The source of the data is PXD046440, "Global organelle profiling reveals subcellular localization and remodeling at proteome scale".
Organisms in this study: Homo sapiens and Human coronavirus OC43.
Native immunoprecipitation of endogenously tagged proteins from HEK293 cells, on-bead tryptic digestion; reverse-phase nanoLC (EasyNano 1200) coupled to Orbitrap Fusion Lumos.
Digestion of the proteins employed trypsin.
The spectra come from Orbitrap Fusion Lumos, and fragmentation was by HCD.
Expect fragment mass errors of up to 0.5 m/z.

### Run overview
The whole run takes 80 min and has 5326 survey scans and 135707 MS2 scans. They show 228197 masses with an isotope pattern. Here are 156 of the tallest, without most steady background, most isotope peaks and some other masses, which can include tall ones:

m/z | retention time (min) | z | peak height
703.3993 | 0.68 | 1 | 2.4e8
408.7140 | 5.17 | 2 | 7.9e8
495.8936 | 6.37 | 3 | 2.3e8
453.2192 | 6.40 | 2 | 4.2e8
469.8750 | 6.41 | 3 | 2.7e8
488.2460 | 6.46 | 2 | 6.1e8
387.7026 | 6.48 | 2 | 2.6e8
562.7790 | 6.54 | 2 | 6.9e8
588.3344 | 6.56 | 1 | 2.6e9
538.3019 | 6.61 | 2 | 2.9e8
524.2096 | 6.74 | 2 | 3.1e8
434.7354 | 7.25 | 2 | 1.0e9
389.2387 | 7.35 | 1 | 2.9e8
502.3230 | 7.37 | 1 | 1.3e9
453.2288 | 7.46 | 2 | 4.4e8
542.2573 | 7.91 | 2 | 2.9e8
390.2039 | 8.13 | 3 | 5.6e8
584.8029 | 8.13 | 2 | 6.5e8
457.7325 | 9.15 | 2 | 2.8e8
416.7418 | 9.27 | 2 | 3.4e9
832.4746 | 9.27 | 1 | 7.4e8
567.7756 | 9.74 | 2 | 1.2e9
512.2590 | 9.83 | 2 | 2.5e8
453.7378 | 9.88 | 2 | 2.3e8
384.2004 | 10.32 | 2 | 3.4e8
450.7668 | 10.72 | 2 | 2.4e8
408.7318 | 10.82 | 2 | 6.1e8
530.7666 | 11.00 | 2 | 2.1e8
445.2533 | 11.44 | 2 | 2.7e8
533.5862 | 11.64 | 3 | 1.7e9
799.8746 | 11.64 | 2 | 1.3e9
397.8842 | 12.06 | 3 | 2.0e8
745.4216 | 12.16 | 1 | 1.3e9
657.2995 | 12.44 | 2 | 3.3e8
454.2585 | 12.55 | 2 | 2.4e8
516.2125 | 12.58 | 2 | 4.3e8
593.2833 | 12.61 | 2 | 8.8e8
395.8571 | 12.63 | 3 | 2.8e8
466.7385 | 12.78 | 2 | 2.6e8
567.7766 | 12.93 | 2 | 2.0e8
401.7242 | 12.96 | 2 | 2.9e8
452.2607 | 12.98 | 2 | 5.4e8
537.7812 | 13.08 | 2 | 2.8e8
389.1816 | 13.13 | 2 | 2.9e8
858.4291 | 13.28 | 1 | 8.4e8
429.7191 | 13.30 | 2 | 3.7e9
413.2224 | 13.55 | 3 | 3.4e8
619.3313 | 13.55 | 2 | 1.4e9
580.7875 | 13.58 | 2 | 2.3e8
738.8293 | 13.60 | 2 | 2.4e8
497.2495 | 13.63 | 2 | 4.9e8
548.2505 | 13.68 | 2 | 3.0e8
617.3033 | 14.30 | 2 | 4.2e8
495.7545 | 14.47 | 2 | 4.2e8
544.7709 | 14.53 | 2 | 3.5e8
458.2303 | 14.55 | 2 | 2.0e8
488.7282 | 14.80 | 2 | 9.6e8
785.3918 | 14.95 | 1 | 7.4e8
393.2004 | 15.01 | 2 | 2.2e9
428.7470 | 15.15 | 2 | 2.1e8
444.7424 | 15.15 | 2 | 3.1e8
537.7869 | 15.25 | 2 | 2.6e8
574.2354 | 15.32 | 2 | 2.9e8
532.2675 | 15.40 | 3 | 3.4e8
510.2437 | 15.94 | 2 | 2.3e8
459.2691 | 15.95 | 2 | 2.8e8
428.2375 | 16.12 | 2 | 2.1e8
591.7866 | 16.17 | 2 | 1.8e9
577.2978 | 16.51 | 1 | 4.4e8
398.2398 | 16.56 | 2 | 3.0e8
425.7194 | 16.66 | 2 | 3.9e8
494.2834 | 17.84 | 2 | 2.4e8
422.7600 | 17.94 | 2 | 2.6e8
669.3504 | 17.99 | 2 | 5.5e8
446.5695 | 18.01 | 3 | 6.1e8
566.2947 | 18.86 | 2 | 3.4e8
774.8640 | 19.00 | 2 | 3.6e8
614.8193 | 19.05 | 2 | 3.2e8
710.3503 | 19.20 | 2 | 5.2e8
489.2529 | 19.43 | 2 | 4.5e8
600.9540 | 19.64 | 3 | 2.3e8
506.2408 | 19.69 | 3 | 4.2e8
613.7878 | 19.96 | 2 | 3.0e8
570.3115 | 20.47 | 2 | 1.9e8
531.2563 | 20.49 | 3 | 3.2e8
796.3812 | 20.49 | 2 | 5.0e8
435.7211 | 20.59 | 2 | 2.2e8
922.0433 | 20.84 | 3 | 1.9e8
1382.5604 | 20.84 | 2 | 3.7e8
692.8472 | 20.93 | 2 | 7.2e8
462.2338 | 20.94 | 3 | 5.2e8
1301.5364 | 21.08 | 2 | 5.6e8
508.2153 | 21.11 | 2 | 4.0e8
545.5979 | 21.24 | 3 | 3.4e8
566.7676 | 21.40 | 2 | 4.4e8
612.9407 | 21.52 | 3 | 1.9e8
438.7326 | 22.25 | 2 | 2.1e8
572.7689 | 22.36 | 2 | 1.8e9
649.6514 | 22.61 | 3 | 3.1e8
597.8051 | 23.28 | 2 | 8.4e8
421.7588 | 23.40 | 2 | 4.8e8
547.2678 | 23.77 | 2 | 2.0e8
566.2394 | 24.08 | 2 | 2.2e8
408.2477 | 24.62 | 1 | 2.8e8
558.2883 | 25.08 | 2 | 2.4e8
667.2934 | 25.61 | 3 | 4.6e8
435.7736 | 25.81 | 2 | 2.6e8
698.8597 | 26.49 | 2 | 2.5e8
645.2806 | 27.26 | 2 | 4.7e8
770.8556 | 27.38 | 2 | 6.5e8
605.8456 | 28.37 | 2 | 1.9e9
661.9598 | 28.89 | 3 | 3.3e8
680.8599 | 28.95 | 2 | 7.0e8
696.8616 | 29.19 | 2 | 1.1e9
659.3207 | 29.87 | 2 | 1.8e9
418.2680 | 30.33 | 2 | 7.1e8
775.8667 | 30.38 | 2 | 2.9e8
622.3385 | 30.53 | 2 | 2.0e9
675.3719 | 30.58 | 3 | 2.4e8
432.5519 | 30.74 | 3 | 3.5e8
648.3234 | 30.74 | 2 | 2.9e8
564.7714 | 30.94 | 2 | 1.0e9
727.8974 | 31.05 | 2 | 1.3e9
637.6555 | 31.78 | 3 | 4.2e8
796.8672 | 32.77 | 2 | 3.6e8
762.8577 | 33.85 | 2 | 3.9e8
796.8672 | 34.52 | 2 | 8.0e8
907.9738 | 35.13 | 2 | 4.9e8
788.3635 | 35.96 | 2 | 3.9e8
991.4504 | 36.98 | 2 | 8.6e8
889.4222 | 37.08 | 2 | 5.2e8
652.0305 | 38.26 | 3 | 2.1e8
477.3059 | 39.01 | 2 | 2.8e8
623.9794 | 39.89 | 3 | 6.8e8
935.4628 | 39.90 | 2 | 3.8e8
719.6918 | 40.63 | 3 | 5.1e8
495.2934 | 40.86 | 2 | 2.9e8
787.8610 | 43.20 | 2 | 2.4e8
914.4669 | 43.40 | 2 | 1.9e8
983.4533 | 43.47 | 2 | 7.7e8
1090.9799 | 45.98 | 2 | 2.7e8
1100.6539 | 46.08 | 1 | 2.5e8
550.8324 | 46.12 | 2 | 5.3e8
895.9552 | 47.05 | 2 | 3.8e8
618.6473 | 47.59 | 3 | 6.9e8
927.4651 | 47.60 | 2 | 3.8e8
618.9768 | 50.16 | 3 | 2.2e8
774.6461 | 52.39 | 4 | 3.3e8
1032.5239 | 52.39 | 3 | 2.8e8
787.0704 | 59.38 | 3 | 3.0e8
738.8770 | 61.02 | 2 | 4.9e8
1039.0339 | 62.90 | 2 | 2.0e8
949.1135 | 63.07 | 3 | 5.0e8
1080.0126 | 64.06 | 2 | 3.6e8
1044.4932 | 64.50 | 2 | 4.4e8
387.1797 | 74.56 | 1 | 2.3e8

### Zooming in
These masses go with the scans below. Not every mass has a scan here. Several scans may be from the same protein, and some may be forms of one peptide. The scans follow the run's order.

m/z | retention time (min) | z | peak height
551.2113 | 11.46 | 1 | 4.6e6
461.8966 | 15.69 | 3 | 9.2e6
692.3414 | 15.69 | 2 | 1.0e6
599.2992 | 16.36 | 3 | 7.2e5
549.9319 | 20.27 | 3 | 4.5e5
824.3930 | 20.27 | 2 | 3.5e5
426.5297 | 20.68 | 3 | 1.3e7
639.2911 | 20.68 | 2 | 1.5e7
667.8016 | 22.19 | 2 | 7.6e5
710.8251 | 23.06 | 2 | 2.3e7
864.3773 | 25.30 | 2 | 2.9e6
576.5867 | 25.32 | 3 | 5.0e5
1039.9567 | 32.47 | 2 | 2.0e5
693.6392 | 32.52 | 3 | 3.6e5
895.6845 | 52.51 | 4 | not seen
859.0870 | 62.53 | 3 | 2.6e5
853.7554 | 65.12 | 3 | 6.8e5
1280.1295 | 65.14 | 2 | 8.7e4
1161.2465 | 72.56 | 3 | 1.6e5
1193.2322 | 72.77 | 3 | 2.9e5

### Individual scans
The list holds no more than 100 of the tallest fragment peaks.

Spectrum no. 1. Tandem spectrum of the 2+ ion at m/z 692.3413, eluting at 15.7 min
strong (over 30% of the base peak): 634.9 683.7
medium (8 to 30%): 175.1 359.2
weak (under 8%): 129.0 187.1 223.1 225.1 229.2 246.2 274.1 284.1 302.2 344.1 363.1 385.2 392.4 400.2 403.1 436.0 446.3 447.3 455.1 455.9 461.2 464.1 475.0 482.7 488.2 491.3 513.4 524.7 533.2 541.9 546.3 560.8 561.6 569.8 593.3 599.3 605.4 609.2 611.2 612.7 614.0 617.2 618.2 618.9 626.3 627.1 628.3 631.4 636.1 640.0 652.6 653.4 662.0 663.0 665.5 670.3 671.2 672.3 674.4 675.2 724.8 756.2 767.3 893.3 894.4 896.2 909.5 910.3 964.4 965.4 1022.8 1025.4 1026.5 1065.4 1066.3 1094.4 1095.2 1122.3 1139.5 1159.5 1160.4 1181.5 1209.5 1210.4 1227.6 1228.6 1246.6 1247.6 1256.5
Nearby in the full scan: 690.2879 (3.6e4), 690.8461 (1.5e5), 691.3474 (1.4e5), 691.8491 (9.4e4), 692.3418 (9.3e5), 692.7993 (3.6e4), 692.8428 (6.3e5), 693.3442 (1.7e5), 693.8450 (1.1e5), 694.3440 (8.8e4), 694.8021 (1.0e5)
Fragment ions: y1 +R 175.1 | y3 +IA 359.2 | y4 +E 488.2 | y5 +E 617.2 | y9(2+) 541.9 | y10(2+) +W 634.9 | b2 +DW 302.2 | b7 896.2 | b8 +E 1025.4 | b10 +IA 1209.5 | y7-NH3 893.3 | y8-NH3 964.4 | y9-NH3 1065.4 | a2 274.1 | prec-H2O(2+) 683.7 | y7-NH3 isotope 894.4 | y8-NH3 isotope 965.4 | b8 isotope 1026.5 | y9-NH3 isotope 1066.3 | b10 isotope 1210.4
Suggested sequence: DWTAHREEIAR, 99%
Source protein: Centrosomal protein of 170 kDa (CEP170, Q5SW79) (or a close relative)

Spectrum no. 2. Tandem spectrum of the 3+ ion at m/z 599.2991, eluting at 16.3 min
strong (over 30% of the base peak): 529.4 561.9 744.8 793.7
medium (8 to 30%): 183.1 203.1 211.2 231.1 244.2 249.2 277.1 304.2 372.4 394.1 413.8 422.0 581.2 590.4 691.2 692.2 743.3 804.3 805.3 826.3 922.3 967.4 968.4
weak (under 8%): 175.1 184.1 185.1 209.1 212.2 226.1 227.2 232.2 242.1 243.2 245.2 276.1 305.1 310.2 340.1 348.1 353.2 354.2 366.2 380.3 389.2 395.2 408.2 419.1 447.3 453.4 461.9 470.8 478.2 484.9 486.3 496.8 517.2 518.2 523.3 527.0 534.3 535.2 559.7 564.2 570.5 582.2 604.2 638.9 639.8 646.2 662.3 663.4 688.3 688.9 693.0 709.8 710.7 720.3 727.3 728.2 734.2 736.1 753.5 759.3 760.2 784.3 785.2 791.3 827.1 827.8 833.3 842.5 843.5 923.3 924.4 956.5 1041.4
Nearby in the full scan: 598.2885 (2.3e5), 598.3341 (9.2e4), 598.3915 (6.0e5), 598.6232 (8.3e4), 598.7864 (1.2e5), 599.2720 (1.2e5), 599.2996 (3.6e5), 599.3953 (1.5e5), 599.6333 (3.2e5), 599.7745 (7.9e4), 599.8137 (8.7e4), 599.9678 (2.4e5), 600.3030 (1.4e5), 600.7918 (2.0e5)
Fragment ions: y1 +R 175.1 | y5 517.2 | y7 +PE 743.3 | y7(2+) 372.4 | y13(2+) 744.8 | y14(2+) +P 793.7 | y14(3+) 529.4 | y15(3+) +P 561.9 | b2 +IP 211.2 | a2 183.1 | y8-H2O(2+) or b12-H3PO4(3+) 413.8
Suggested sequence: IPPLVHS(ph)KTPEGNNGR, 60%; or IPPLVHSKT(ph)PEGNNGR, 40%
Source protein: Centrosomal protein of 170 kDa (CEP170, Q5SW79) (or a close relative)

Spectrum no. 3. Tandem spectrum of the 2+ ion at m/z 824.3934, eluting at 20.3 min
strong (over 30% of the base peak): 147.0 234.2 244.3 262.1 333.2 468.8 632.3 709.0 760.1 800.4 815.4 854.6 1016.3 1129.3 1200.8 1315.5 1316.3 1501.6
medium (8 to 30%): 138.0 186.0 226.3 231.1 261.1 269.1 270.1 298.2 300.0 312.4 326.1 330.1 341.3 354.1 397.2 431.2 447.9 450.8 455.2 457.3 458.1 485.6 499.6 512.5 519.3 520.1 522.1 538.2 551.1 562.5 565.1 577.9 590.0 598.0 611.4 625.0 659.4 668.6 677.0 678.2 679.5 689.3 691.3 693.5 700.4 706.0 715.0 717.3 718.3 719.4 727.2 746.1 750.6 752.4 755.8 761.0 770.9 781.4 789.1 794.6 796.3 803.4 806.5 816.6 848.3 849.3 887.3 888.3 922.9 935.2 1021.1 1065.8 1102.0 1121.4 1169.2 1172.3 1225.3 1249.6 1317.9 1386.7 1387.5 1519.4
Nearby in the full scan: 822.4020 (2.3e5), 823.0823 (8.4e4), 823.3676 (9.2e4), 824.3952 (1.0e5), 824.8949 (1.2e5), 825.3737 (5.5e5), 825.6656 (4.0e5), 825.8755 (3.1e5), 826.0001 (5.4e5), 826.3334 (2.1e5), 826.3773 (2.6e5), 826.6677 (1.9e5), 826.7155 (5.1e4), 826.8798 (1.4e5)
Fragment ions: y1 +K 147.0 | y2 +D 262.1 | y3 +A 333.2 | y5 +AD 519.3 | y6 +L 632.3 | y8 +SE 848.3 | y11 +ASD 1121.4 | y15(2+) 789.1 | b8 800.4 | b9 +S 887.3 | b10 +E 1016.3 | b13 +LAD 1315.5 | b14 +A 1386.7 | b15 +D 1501.6 | prec-H2O(2+) 815.4 | b13 isotope 1316.3
Suggested sequence: ARLGEASDSELADADK, 99%
Source protein: Centrosomal protein of 170 kDa (CEP170, Q5SW79)

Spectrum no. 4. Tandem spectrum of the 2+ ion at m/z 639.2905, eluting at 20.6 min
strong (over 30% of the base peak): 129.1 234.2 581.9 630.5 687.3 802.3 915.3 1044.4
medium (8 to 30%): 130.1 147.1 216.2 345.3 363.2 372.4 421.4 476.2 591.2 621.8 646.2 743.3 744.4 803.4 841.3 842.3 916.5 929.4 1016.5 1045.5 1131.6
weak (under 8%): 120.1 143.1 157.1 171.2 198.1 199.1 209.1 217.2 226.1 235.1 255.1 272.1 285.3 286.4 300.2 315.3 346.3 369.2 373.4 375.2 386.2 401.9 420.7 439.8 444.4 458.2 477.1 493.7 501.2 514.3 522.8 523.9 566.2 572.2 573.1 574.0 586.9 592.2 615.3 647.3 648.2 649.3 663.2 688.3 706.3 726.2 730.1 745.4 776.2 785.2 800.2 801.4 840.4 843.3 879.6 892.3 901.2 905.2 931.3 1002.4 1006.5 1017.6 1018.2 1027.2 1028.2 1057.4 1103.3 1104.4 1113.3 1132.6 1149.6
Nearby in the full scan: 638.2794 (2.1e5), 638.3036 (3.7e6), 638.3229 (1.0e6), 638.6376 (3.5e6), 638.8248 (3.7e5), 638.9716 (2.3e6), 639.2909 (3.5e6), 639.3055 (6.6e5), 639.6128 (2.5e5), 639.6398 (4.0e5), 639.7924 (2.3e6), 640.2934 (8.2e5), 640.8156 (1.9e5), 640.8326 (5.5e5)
Fragment ions: y1 +K 147.1 | y2 +S 234.2 | y3 +E 363.2 | y4 +I 476.2 | y5 +D 591.2 | y6 +D 706.3 | y8 +NW 1006.5 | y9(2+) +R 581.9 | b2 +DR 272.1 | b3 +N 386.2 | b4 +W 572.2 | b5 +D 687.3 | b6 +D 802.3 | b7 +I 915.3 | b8 +E 1044.4 | b9 +S 1131.6 | y1-H2O 129.1 | b2-NH3 255.1 | b3-NH3 369.2 | b6-NH3 785.2 | prec-H2O(2+) 630.5 | y4 isotope 477.1 | y5 isotope 592.2 | b6 isotope 803.4 | b8 isotope 1045.5 | b9 isotope 1132.6
Suggested sequence: DRNWDDIESK, 99%
Source protein: Centrosomal protein of 170 kDa (CEP170, Q5SW79) (or a close relative)

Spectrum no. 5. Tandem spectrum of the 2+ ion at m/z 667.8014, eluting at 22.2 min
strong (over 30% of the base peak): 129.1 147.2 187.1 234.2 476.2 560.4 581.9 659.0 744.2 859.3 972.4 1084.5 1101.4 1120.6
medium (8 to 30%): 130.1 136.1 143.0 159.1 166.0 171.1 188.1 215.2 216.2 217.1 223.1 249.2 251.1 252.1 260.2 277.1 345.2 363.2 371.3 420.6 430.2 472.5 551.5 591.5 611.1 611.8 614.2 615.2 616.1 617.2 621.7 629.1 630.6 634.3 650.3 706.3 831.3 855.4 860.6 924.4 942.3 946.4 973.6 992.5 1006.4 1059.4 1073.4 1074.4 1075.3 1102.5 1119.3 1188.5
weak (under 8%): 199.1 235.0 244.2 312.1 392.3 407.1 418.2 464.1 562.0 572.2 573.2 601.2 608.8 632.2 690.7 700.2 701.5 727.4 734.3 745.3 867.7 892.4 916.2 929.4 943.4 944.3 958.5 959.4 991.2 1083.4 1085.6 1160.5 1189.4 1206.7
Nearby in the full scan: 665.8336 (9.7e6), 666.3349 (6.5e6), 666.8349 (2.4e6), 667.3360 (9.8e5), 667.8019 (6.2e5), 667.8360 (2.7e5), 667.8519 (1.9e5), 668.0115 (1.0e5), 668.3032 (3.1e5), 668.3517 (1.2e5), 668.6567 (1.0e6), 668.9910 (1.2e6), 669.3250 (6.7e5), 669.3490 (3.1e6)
Against scan 4, this peptide measures about 57.02 Da heavier. Recurring here: scan 4's y1, y2, y3, y4, y6, y8 and y9(2+). Moved by the same mass: scan 4's b5 to 744.2, b6 to 859.3, b7 to 972.4, b8 to 1101.4, b9 to 1188.5.
Fragment ions: y1 +K 147.2 | y2 +S 234.2 | y3 +E 363.2 | y4 +I 476.2 | y6 +DD 706.3 | y7 +W 892.4 | y8 +N 1006.4 | y9(2+) +R 581.9 | b5 744.2 | b6 +D 859.3 | b7 +I 972.4 | b8 +E 1101.4 | b9 +S 1188.5 | y1-H2O 129.1 | b2-NH3 312.1 | b5-NH3 727.4 | b8-H2O 1083.4 | a8 1073.4 | a9 1160.5 | prec-H2O(2+) 659.0 | imm(W) 159.1 | b5 isotope 745.3 | b8 isotope 1102.5 | b9 isotope 1189.4
Suggested sequence: (cam)-DRNWDDIESK, 75%; or D(cam)RNWDDIESK, 15%
Source protein: Centrosomal protein of 170 kDa (CEP170, Q5SW79) (or a close relative)

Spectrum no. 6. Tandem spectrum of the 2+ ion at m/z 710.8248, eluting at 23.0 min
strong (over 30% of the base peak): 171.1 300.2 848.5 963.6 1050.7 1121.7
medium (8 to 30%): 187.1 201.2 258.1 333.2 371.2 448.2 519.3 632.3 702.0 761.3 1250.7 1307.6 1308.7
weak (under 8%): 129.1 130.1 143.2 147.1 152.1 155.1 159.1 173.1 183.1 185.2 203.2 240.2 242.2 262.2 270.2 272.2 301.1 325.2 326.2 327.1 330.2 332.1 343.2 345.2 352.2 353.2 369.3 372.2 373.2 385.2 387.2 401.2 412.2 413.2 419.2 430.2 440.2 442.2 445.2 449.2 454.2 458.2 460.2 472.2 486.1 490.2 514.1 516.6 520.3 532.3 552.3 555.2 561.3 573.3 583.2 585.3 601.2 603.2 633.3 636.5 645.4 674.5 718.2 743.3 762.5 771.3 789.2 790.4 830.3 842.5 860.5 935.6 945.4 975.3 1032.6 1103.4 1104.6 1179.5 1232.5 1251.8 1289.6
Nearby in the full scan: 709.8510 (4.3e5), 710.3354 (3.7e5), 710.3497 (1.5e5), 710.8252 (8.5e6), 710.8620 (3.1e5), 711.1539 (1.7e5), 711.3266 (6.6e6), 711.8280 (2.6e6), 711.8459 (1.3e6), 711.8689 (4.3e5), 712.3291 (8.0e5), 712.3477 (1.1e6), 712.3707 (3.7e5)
Compared with scan 3, this peptide measures about 227.14 Da lighter. Shared peaks include that scan's y1, y2, y3, y5, y6, y8 and y11. Moved by the same mass: that scan's b8 to 573.3 (b6 here), b10 to 789.2 (b8 here).
Fragment ions: y1 +K 147.1 | y2 +D 262.2 | y3 +A 333.2 | y4 +D 448.2 | y5 +A 519.3 | y6 +L 632.3 | y7 +E 761.3 | y8 +S 848.5 | y9 +D 963.6 | y10 +S 1050.7 | y11 +A 1121.7 | y12 +E 1250.7 | y13 +G 1307.6 | b2 +LG 171.1 | b3 +E 300.2 | b4 +A 371.2 | b5 +S 458.2 | b6 +D 573.3 | b8 +SE 789.2 | y1-H2O 129.1 | y7-H2O 743.3 | y10-H2O 1032.6 | y11-H2O 1103.4 | y12-H2O 1232.5 | y13-H2O 1289.6 | b4-H2O 353.2 | b5-H2O 440.2 | b6-H2O 555.2 | b8-H2O 771.3 | a2 143.2 | a3 272.2 | a4 343.2 | prec-H2O(2+) 702.0 | b4 isotope 372.2 | y4 isotope 449.2 | y5 isotope 520.3 | y6 isotope 633.3 | y7 isotope 762.5 | b8 isotope 790.4 | y12 isotope 1251.8 | y13 isotope 1308.7
Suggested sequence: LGEASDSELADADK, 99%
Source protein: Centrosomal protein of 170 kDa (CEP170, Q5SW79)

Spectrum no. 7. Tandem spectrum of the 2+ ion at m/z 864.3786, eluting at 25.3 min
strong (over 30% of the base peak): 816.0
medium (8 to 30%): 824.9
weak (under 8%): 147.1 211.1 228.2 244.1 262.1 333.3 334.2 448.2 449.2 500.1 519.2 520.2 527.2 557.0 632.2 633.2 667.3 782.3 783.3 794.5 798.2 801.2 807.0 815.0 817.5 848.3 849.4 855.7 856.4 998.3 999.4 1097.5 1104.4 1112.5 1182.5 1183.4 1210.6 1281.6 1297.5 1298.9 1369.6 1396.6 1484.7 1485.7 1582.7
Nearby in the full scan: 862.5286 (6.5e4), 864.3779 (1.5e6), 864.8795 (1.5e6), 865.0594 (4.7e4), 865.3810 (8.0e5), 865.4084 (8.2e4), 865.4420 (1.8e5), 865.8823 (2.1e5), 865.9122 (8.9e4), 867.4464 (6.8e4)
Relative to scan 3, this peptide measures about 79.97 Da heavier. Shared peaks include that scan's y1, y2, y3 and y5.
Fragment ions: y1 +K 147.1 | y2 +D 262.1 | y3 +A 333.3 | y4 +D 448.2 | y5 +A 519.2 | b5 527.2 | y10-H2O 1112.5 | y11-H2O 1183.4 | y13-H2O 1369.6 | b2-NH3 211.1 | b7-H3PO4 667.3 | b8-H3PO4 782.3 | b10-H3PO4 998.3 | b12-H3PO4 1182.5 | b13-H3PO4 1297.5
Suggested sequence: ARLGEAS(ph)DSELADADK, 95%
Source protein: Centrosomal protein of 170 kDa (CEP170, Q5SW79)

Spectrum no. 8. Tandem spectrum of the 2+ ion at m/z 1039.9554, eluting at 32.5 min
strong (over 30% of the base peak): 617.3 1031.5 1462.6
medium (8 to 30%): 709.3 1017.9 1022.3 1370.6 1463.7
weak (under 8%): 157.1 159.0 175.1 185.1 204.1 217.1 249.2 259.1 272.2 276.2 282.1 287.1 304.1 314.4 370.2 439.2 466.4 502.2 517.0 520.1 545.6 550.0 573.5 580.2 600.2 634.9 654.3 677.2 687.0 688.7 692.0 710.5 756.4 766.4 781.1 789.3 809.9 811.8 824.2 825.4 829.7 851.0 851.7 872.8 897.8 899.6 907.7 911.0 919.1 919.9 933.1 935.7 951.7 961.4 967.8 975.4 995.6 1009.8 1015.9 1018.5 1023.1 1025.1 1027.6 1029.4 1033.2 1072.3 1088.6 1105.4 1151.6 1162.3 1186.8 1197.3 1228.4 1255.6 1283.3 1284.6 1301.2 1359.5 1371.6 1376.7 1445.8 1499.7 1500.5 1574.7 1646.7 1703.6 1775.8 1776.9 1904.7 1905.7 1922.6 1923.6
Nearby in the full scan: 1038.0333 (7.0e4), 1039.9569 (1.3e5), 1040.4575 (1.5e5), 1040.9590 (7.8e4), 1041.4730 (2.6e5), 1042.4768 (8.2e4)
Fragment ions: y1 +R 175.1 | y5 580.2 | y6 +E 709.3 | y11 1228.4 | y13 +YA 1462.6 | y14(2+) +D 789.3 | y16 +PT 1775.8 | b2 +RF 304.1 | b4 +PT 502.2 | b5 +D 617.3 | b11 1255.6 | b12 +D 1370.6 | b13 +E 1499.7 | b14 +F 1646.7 | b15 +G 1703.6 | y1-H2O 157.1 | b2-NH3 287.1 | b5-NH3 600.2 | a2 276.2 | b9-NH3 or y9-H2O 1022.3 | b12 isotope 1371.6 | y13 isotope 1463.7 | b13 isotope 1500.5 | y16 isotope 1776.9
Suggested sequence: RFPTDYASTSEDEFGSNR, 99%
Source protein: Centrosomal protein of 170 kDa (CEP170, Q5SW79)

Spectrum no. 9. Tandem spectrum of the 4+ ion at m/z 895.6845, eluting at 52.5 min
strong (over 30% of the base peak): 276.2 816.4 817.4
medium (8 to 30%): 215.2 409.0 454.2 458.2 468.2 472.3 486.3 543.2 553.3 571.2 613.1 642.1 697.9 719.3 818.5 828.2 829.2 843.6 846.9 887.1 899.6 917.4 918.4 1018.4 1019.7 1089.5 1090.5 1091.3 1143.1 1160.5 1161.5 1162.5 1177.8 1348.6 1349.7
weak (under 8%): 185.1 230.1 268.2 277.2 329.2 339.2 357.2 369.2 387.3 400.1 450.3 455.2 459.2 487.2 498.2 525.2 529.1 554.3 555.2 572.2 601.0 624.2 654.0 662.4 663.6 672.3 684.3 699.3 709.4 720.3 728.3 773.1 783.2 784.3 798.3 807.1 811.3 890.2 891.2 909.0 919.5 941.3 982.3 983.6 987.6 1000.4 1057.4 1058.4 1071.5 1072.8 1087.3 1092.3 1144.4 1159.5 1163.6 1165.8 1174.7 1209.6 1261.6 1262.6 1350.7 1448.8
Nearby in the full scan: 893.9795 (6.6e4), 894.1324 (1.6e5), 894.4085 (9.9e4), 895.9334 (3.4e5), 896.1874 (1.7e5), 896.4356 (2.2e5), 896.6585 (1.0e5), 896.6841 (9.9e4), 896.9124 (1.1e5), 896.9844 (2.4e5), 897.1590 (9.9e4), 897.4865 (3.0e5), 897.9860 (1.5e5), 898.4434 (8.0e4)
Fragment ions: y2 +TR 276.2 | y6 662.4 | y7 +G 719.3 | y8 +P 816.4 | y9 +T 917.4 | y10 +T 1018.4 | y11 +A 1089.5 | y12 +A 1160.5 | y13 +T 1261.6 | y14 +S 1348.6 | y27(2+) 1262.6 | b3 +EIN 357.2 | b4 +D 472.3 | b5 +V 571.2 | b7 +AG 699.3 | b8 +E 828.2 | y4-H2O 486.3 | y10-H2O 1000.4 | y11-H2O 1071.5 | b3-H2O 339.2 | b4-H2O 454.2 | b5-H2O 553.3 | b6-H2O 624.2 | b8-NH3 811.3 | a2 215.2 | a3 329.2 | a5 543.2 | b5 isotope 572.2 | y8 isotope 817.4 | y11 isotope 1090.5 | y12 isotope 1161.5 | y14 isotope 1349.7
Suggested sequence: EINDVAGEIDSVTSSGTAPSTTVSTAATTPGSAIDTR, 99%
Source protein: Centrosomal protein of 170 kDa (CEP170, Q5SW79)

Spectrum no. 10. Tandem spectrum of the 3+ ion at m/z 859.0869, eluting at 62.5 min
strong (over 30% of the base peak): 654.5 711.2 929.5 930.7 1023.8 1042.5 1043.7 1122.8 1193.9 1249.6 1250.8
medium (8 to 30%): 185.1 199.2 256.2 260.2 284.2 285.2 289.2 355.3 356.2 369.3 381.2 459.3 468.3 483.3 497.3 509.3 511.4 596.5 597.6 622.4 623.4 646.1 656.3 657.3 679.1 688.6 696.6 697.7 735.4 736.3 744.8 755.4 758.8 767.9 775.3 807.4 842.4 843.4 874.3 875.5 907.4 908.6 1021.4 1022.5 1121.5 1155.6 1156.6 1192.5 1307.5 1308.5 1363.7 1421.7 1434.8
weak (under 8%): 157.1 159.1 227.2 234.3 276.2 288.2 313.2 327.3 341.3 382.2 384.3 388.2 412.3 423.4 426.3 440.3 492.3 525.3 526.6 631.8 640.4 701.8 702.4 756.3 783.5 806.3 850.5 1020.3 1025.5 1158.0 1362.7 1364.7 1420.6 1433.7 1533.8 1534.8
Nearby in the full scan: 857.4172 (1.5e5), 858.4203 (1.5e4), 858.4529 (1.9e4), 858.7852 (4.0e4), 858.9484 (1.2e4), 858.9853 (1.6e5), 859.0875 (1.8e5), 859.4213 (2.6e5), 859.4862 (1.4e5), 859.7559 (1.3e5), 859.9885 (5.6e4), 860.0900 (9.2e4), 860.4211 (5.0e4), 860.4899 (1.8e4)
Fragment ions: y3 +FSK 381.2 | y4 +Q 509.3 | y5 +F 656.3 | y6 +V 755.4 | y7 +S 842.4 | y8 +S 929.5 | y9 +L 1042.5 | y10 +L 1155.6 | b2 +TW 288.2 | b6 775.3 | b6(2+) 388.2 | b7 +V 874.3 | b8 +M(ox) 1021.4 | b8(2+) 511.4 | b11 +GDN 1307.5 | b11(2+) 654.5 | b12 +L 1420.6 | b12(2+) 711.2 | b13 +L 1533.8 | b12-H2O(2+) 701.8 | a2 260.2 | b13-NH3(2+) or b13-H2O(2+) 758.8 | imm(W) 159.1 | y5 isotope 657.3 | y6 isotope 756.3 | y7 isotope 843.4 | b7 isotope 875.5 | y8 isotope 930.7 | b11 isotope 1308.5 | b12 isotope 1421.7 | b13 isotope 1534.8
Suggested sequence: TWSRDEVM(ox)GDNLLLSSVFQFSK, 99%
Source protein: Centrosomal protein of 170 kDa (CEP170, Q5SW79) (or a close relative)

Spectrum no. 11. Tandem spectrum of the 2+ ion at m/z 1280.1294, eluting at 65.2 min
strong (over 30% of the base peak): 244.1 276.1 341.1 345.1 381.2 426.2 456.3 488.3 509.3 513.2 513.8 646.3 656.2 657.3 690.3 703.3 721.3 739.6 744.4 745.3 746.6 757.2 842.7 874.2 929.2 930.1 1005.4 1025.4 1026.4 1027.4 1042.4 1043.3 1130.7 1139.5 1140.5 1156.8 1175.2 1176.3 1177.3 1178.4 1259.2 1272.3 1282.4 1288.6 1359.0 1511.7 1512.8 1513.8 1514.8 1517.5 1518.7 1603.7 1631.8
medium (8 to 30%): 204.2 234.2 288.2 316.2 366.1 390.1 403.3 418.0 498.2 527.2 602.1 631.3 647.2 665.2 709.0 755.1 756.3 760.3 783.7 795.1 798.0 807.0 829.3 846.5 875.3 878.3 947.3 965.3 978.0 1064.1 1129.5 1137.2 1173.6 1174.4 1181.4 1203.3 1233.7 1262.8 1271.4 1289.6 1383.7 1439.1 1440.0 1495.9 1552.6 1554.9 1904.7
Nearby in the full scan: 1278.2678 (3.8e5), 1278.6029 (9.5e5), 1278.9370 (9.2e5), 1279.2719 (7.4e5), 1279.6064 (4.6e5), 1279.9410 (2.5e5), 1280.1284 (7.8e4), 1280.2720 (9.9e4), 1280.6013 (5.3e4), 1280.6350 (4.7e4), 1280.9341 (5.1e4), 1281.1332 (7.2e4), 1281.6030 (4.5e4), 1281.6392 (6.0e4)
Against scan 10, the neutral mass is about 15.99 Da lighter. Shared peaks include scan 10's b2, b7, y3, y4, y5, y6, y8 and y9. Shifted by that mass: scan 10's b8 to 1005.4, b13 to 1517.5.
Fragment ions: y2 +SK 234.2 | y3 +F 381.2 | y4 +Q 509.3 | y5 +F 656.2 | y6 +V 755.1 | y8 +SS 929.2 | y9 +L 1042.4 | y14 1554.9 | b2 +TW 288.2 | b5 +SRD 646.3 | b7 +EV 874.2 | b8 +M 1005.4 | b10 +GD 1177.3 | b13 +NLL 1517.5 | b4-H2O 513.2 | b6-H2O 757.2 | prec-H2O(2+) 1271.4 | y5 isotope 657.3 | b7 isotope 875.3
Suggested sequence: TWSRDEVMGDNLLLSSVFQFSK, 98%
Source protein: Centrosomal protein of 170 kDa (CEP170, Q5SW79) (or a close relative)

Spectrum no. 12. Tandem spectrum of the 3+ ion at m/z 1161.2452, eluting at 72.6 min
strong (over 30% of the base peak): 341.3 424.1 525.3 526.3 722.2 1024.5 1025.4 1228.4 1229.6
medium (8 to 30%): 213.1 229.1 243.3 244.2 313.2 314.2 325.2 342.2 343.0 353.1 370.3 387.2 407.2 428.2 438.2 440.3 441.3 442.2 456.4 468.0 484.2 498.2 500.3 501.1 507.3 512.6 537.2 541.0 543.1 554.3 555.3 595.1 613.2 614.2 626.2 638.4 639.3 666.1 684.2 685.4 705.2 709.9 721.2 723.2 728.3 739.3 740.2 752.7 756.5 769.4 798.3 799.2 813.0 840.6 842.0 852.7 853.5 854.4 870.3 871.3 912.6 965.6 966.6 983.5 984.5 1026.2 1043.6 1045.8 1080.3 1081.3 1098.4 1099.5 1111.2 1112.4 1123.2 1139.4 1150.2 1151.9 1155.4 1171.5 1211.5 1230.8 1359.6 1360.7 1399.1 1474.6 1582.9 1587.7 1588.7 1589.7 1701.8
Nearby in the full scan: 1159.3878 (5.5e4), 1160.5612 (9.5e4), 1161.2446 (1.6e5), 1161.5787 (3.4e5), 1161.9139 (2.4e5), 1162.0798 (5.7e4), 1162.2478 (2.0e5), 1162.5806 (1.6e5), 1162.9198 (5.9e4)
Fragment ions: y2 +PK 244.2 | y3 +P 341.3 | y4 +S 428.2 | y5 +P 525.3 | y6 +L 638.4 | y7 +M 769.4 | y8 +A 840.6 | y10 +PS 1024.5 | y11 +F 1171.5 | y12 +G 1228.4 | y13 +M 1359.6 | y15 +NN 1587.7 | b3 +QLQ 370.3 | b4 +A 441.3 | b5 +I 554.3 | b7 +NA 739.3 | b8 +M 870.3 | b9 +I 983.5 | b10 +D 1098.4 | y5-H2O 507.3 | b3-NH3 353.1 | b4-NH3 424.1 | b7-NH3 722.2 | b8-NH3 853.5 | b9-H2O 965.6 | prec-H2O(3+) 1155.4 | y5 isotope 526.3 | b5 isotope 555.3 | y6 isotope 639.3 | b7-NH3 isotope 723.2 | b9 isotope 984.5 | b10 isotope 1099.5
Suggested sequence: QLQAINAMIDPDGTLEALNNMGFPSAMLPSPPK, 99%
Source protein: Centrosomal protein of 170 kDa (CEP170, Q5SW79) (or a close relative)

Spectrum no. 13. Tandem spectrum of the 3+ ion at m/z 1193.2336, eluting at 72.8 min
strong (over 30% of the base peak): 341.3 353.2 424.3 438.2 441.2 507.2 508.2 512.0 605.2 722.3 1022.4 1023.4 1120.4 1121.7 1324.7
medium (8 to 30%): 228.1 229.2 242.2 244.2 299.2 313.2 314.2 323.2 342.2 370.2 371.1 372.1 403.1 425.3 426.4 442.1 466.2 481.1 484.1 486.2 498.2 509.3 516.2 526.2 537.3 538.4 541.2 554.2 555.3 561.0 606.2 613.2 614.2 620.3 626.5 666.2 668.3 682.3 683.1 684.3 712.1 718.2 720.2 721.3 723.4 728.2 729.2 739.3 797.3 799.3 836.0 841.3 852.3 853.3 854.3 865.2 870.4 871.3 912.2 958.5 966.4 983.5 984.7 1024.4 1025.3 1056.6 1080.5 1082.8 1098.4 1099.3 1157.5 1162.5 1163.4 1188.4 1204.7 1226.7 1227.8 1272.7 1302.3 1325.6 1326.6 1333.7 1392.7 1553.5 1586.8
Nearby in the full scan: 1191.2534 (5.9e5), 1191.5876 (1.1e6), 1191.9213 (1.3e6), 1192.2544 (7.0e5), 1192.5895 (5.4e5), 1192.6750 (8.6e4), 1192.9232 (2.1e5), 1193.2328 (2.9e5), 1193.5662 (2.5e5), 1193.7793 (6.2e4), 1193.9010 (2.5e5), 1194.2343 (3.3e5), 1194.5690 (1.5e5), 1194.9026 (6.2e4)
Compared with scan 12, the neutral mass is about 95.97 Da heavier. The peaks in common include scan 12's b4, b5, b7, b8, b9, b10, y2 and y3. Shifted by that mass: scan 12's y7 to 865.2, y10 to 1120.4, y12 to 1324.7.
Fragment ions: y2 +PK 244.2 | y3 +P 341.3 | y5 +PS(ph) 605.2 | y6 +L 718.2 | y7 +M(ox) 865.2 | y10 +PSA 1120.4 | y12 +GF 1324.7 | b2 +QL 242.2 | b3 +Q 370.2 | b4 +A 441.2 | b5 +I 554.2 | b6 +N 668.3 | b7 +A 739.3 | b8 +M 870.4 | b9 +I 983.5 | b10 +D 1098.4 | y3-H2O 323.2 | y5-H3PO4 507.2 | y6-H3PO4 620.3 | y10-H3PO4 1022.4 | y12-H3PO4 1226.7 | b3-NH3 353.2 | b5-NH3 537.3 | b7-H2O 721.3 | b7-NH3 722.3 | b8-H2O 852.3 | b10-H2O 1080.5 | y10-H3PO4(2+) or y9(2+) 512.0 | b4 isotope 442.1 | b5-NH3 isotope 538.4 | y5 isotope 606.2 | b7-NH3 isotope 723.4 | b10 isotope 1099.3 | y12-H3PO4 isotope 1227.8 | y12 isotope 1325.6
Suggested sequence: QLQAINAMIDPDGTLEALNNMGFPSAM(ox)LPS(ph)PPK, 98%
Source protein: Centrosomal protein of 170 kDa (CEP170, Q5SW79) (or a close relative)

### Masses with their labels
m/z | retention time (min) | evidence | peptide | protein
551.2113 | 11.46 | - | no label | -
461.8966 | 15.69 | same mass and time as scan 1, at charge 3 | DWTAHREEIAR | CEP170 (or a close relative)
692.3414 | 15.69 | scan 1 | DWTAHREEIAR | CEP170 (or a close relative)
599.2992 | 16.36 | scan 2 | IPPLVHS(ph)KTPEGNNGR (site uncertain) | CEP170 (or a close relative)
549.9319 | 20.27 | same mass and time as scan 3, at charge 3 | ARLGEASDSELADADK | CEP170
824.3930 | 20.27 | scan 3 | ARLGEASDSELADADK | CEP170
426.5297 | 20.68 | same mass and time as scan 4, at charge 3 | DRNWDDIESK | CEP170 (or a close relative)
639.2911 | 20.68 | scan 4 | DRNWDDIESK | CEP170 (or a close relative)
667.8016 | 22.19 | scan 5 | (cam)-DRNWDDIESK (site uncertain) | CEP170 (or a close relative)
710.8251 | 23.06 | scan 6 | LGEASDSELADADK | CEP170
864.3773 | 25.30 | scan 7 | ARLGEAS(ph)DSELADADK | CEP170
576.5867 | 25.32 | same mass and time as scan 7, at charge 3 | ARLGEAS(ph)DSELADADK | CEP170
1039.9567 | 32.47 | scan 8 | RFPTDYASTSEDEFGSNR | CEP170
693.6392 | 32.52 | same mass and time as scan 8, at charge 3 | RFPTDYASTSEDEFGSNR | CEP170
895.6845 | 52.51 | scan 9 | EINDVAGEIDSVTSSGTAPSTTVSTAATTPGSAIDTR | CEP170
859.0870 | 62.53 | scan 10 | TWSRDEVM(ox)GDNLLLSSVFQFSK | CEP170 (or a close relative)
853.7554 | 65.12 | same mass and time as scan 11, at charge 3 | TWSRDEVMGDNLLLSSVFQFSK | CEP170 (or a close relative)
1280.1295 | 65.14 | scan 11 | TWSRDEVMGDNLLLSSVFQFSK | CEP170 (or a close relative)
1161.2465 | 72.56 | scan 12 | QLQAINAMIDPDGTLEALNNMGFPSAMLPSPPK | CEP170 (or a close relative)
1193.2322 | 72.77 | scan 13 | QLQAINAMIDPDGTLEALNNMGFPSAM(ox)LPS(ph)PPK | CEP170 (or a close relative)

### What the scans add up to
- Scans 1, 2, 3, 4, 5, 6, 7, 8, 9, 10, 11, 12 and 13: 9 peptides of Centrosomal protein of 170 kDa (CEP170, Q5SW79). These scans cover residues 1106-1121, 1232-1249, 1294-1304, 1315-1351, 1368-1383, 1405-1426, 1447-1456 and 1486-1518 of its 1584 residues. 5 of the peptides could also come from a close relative.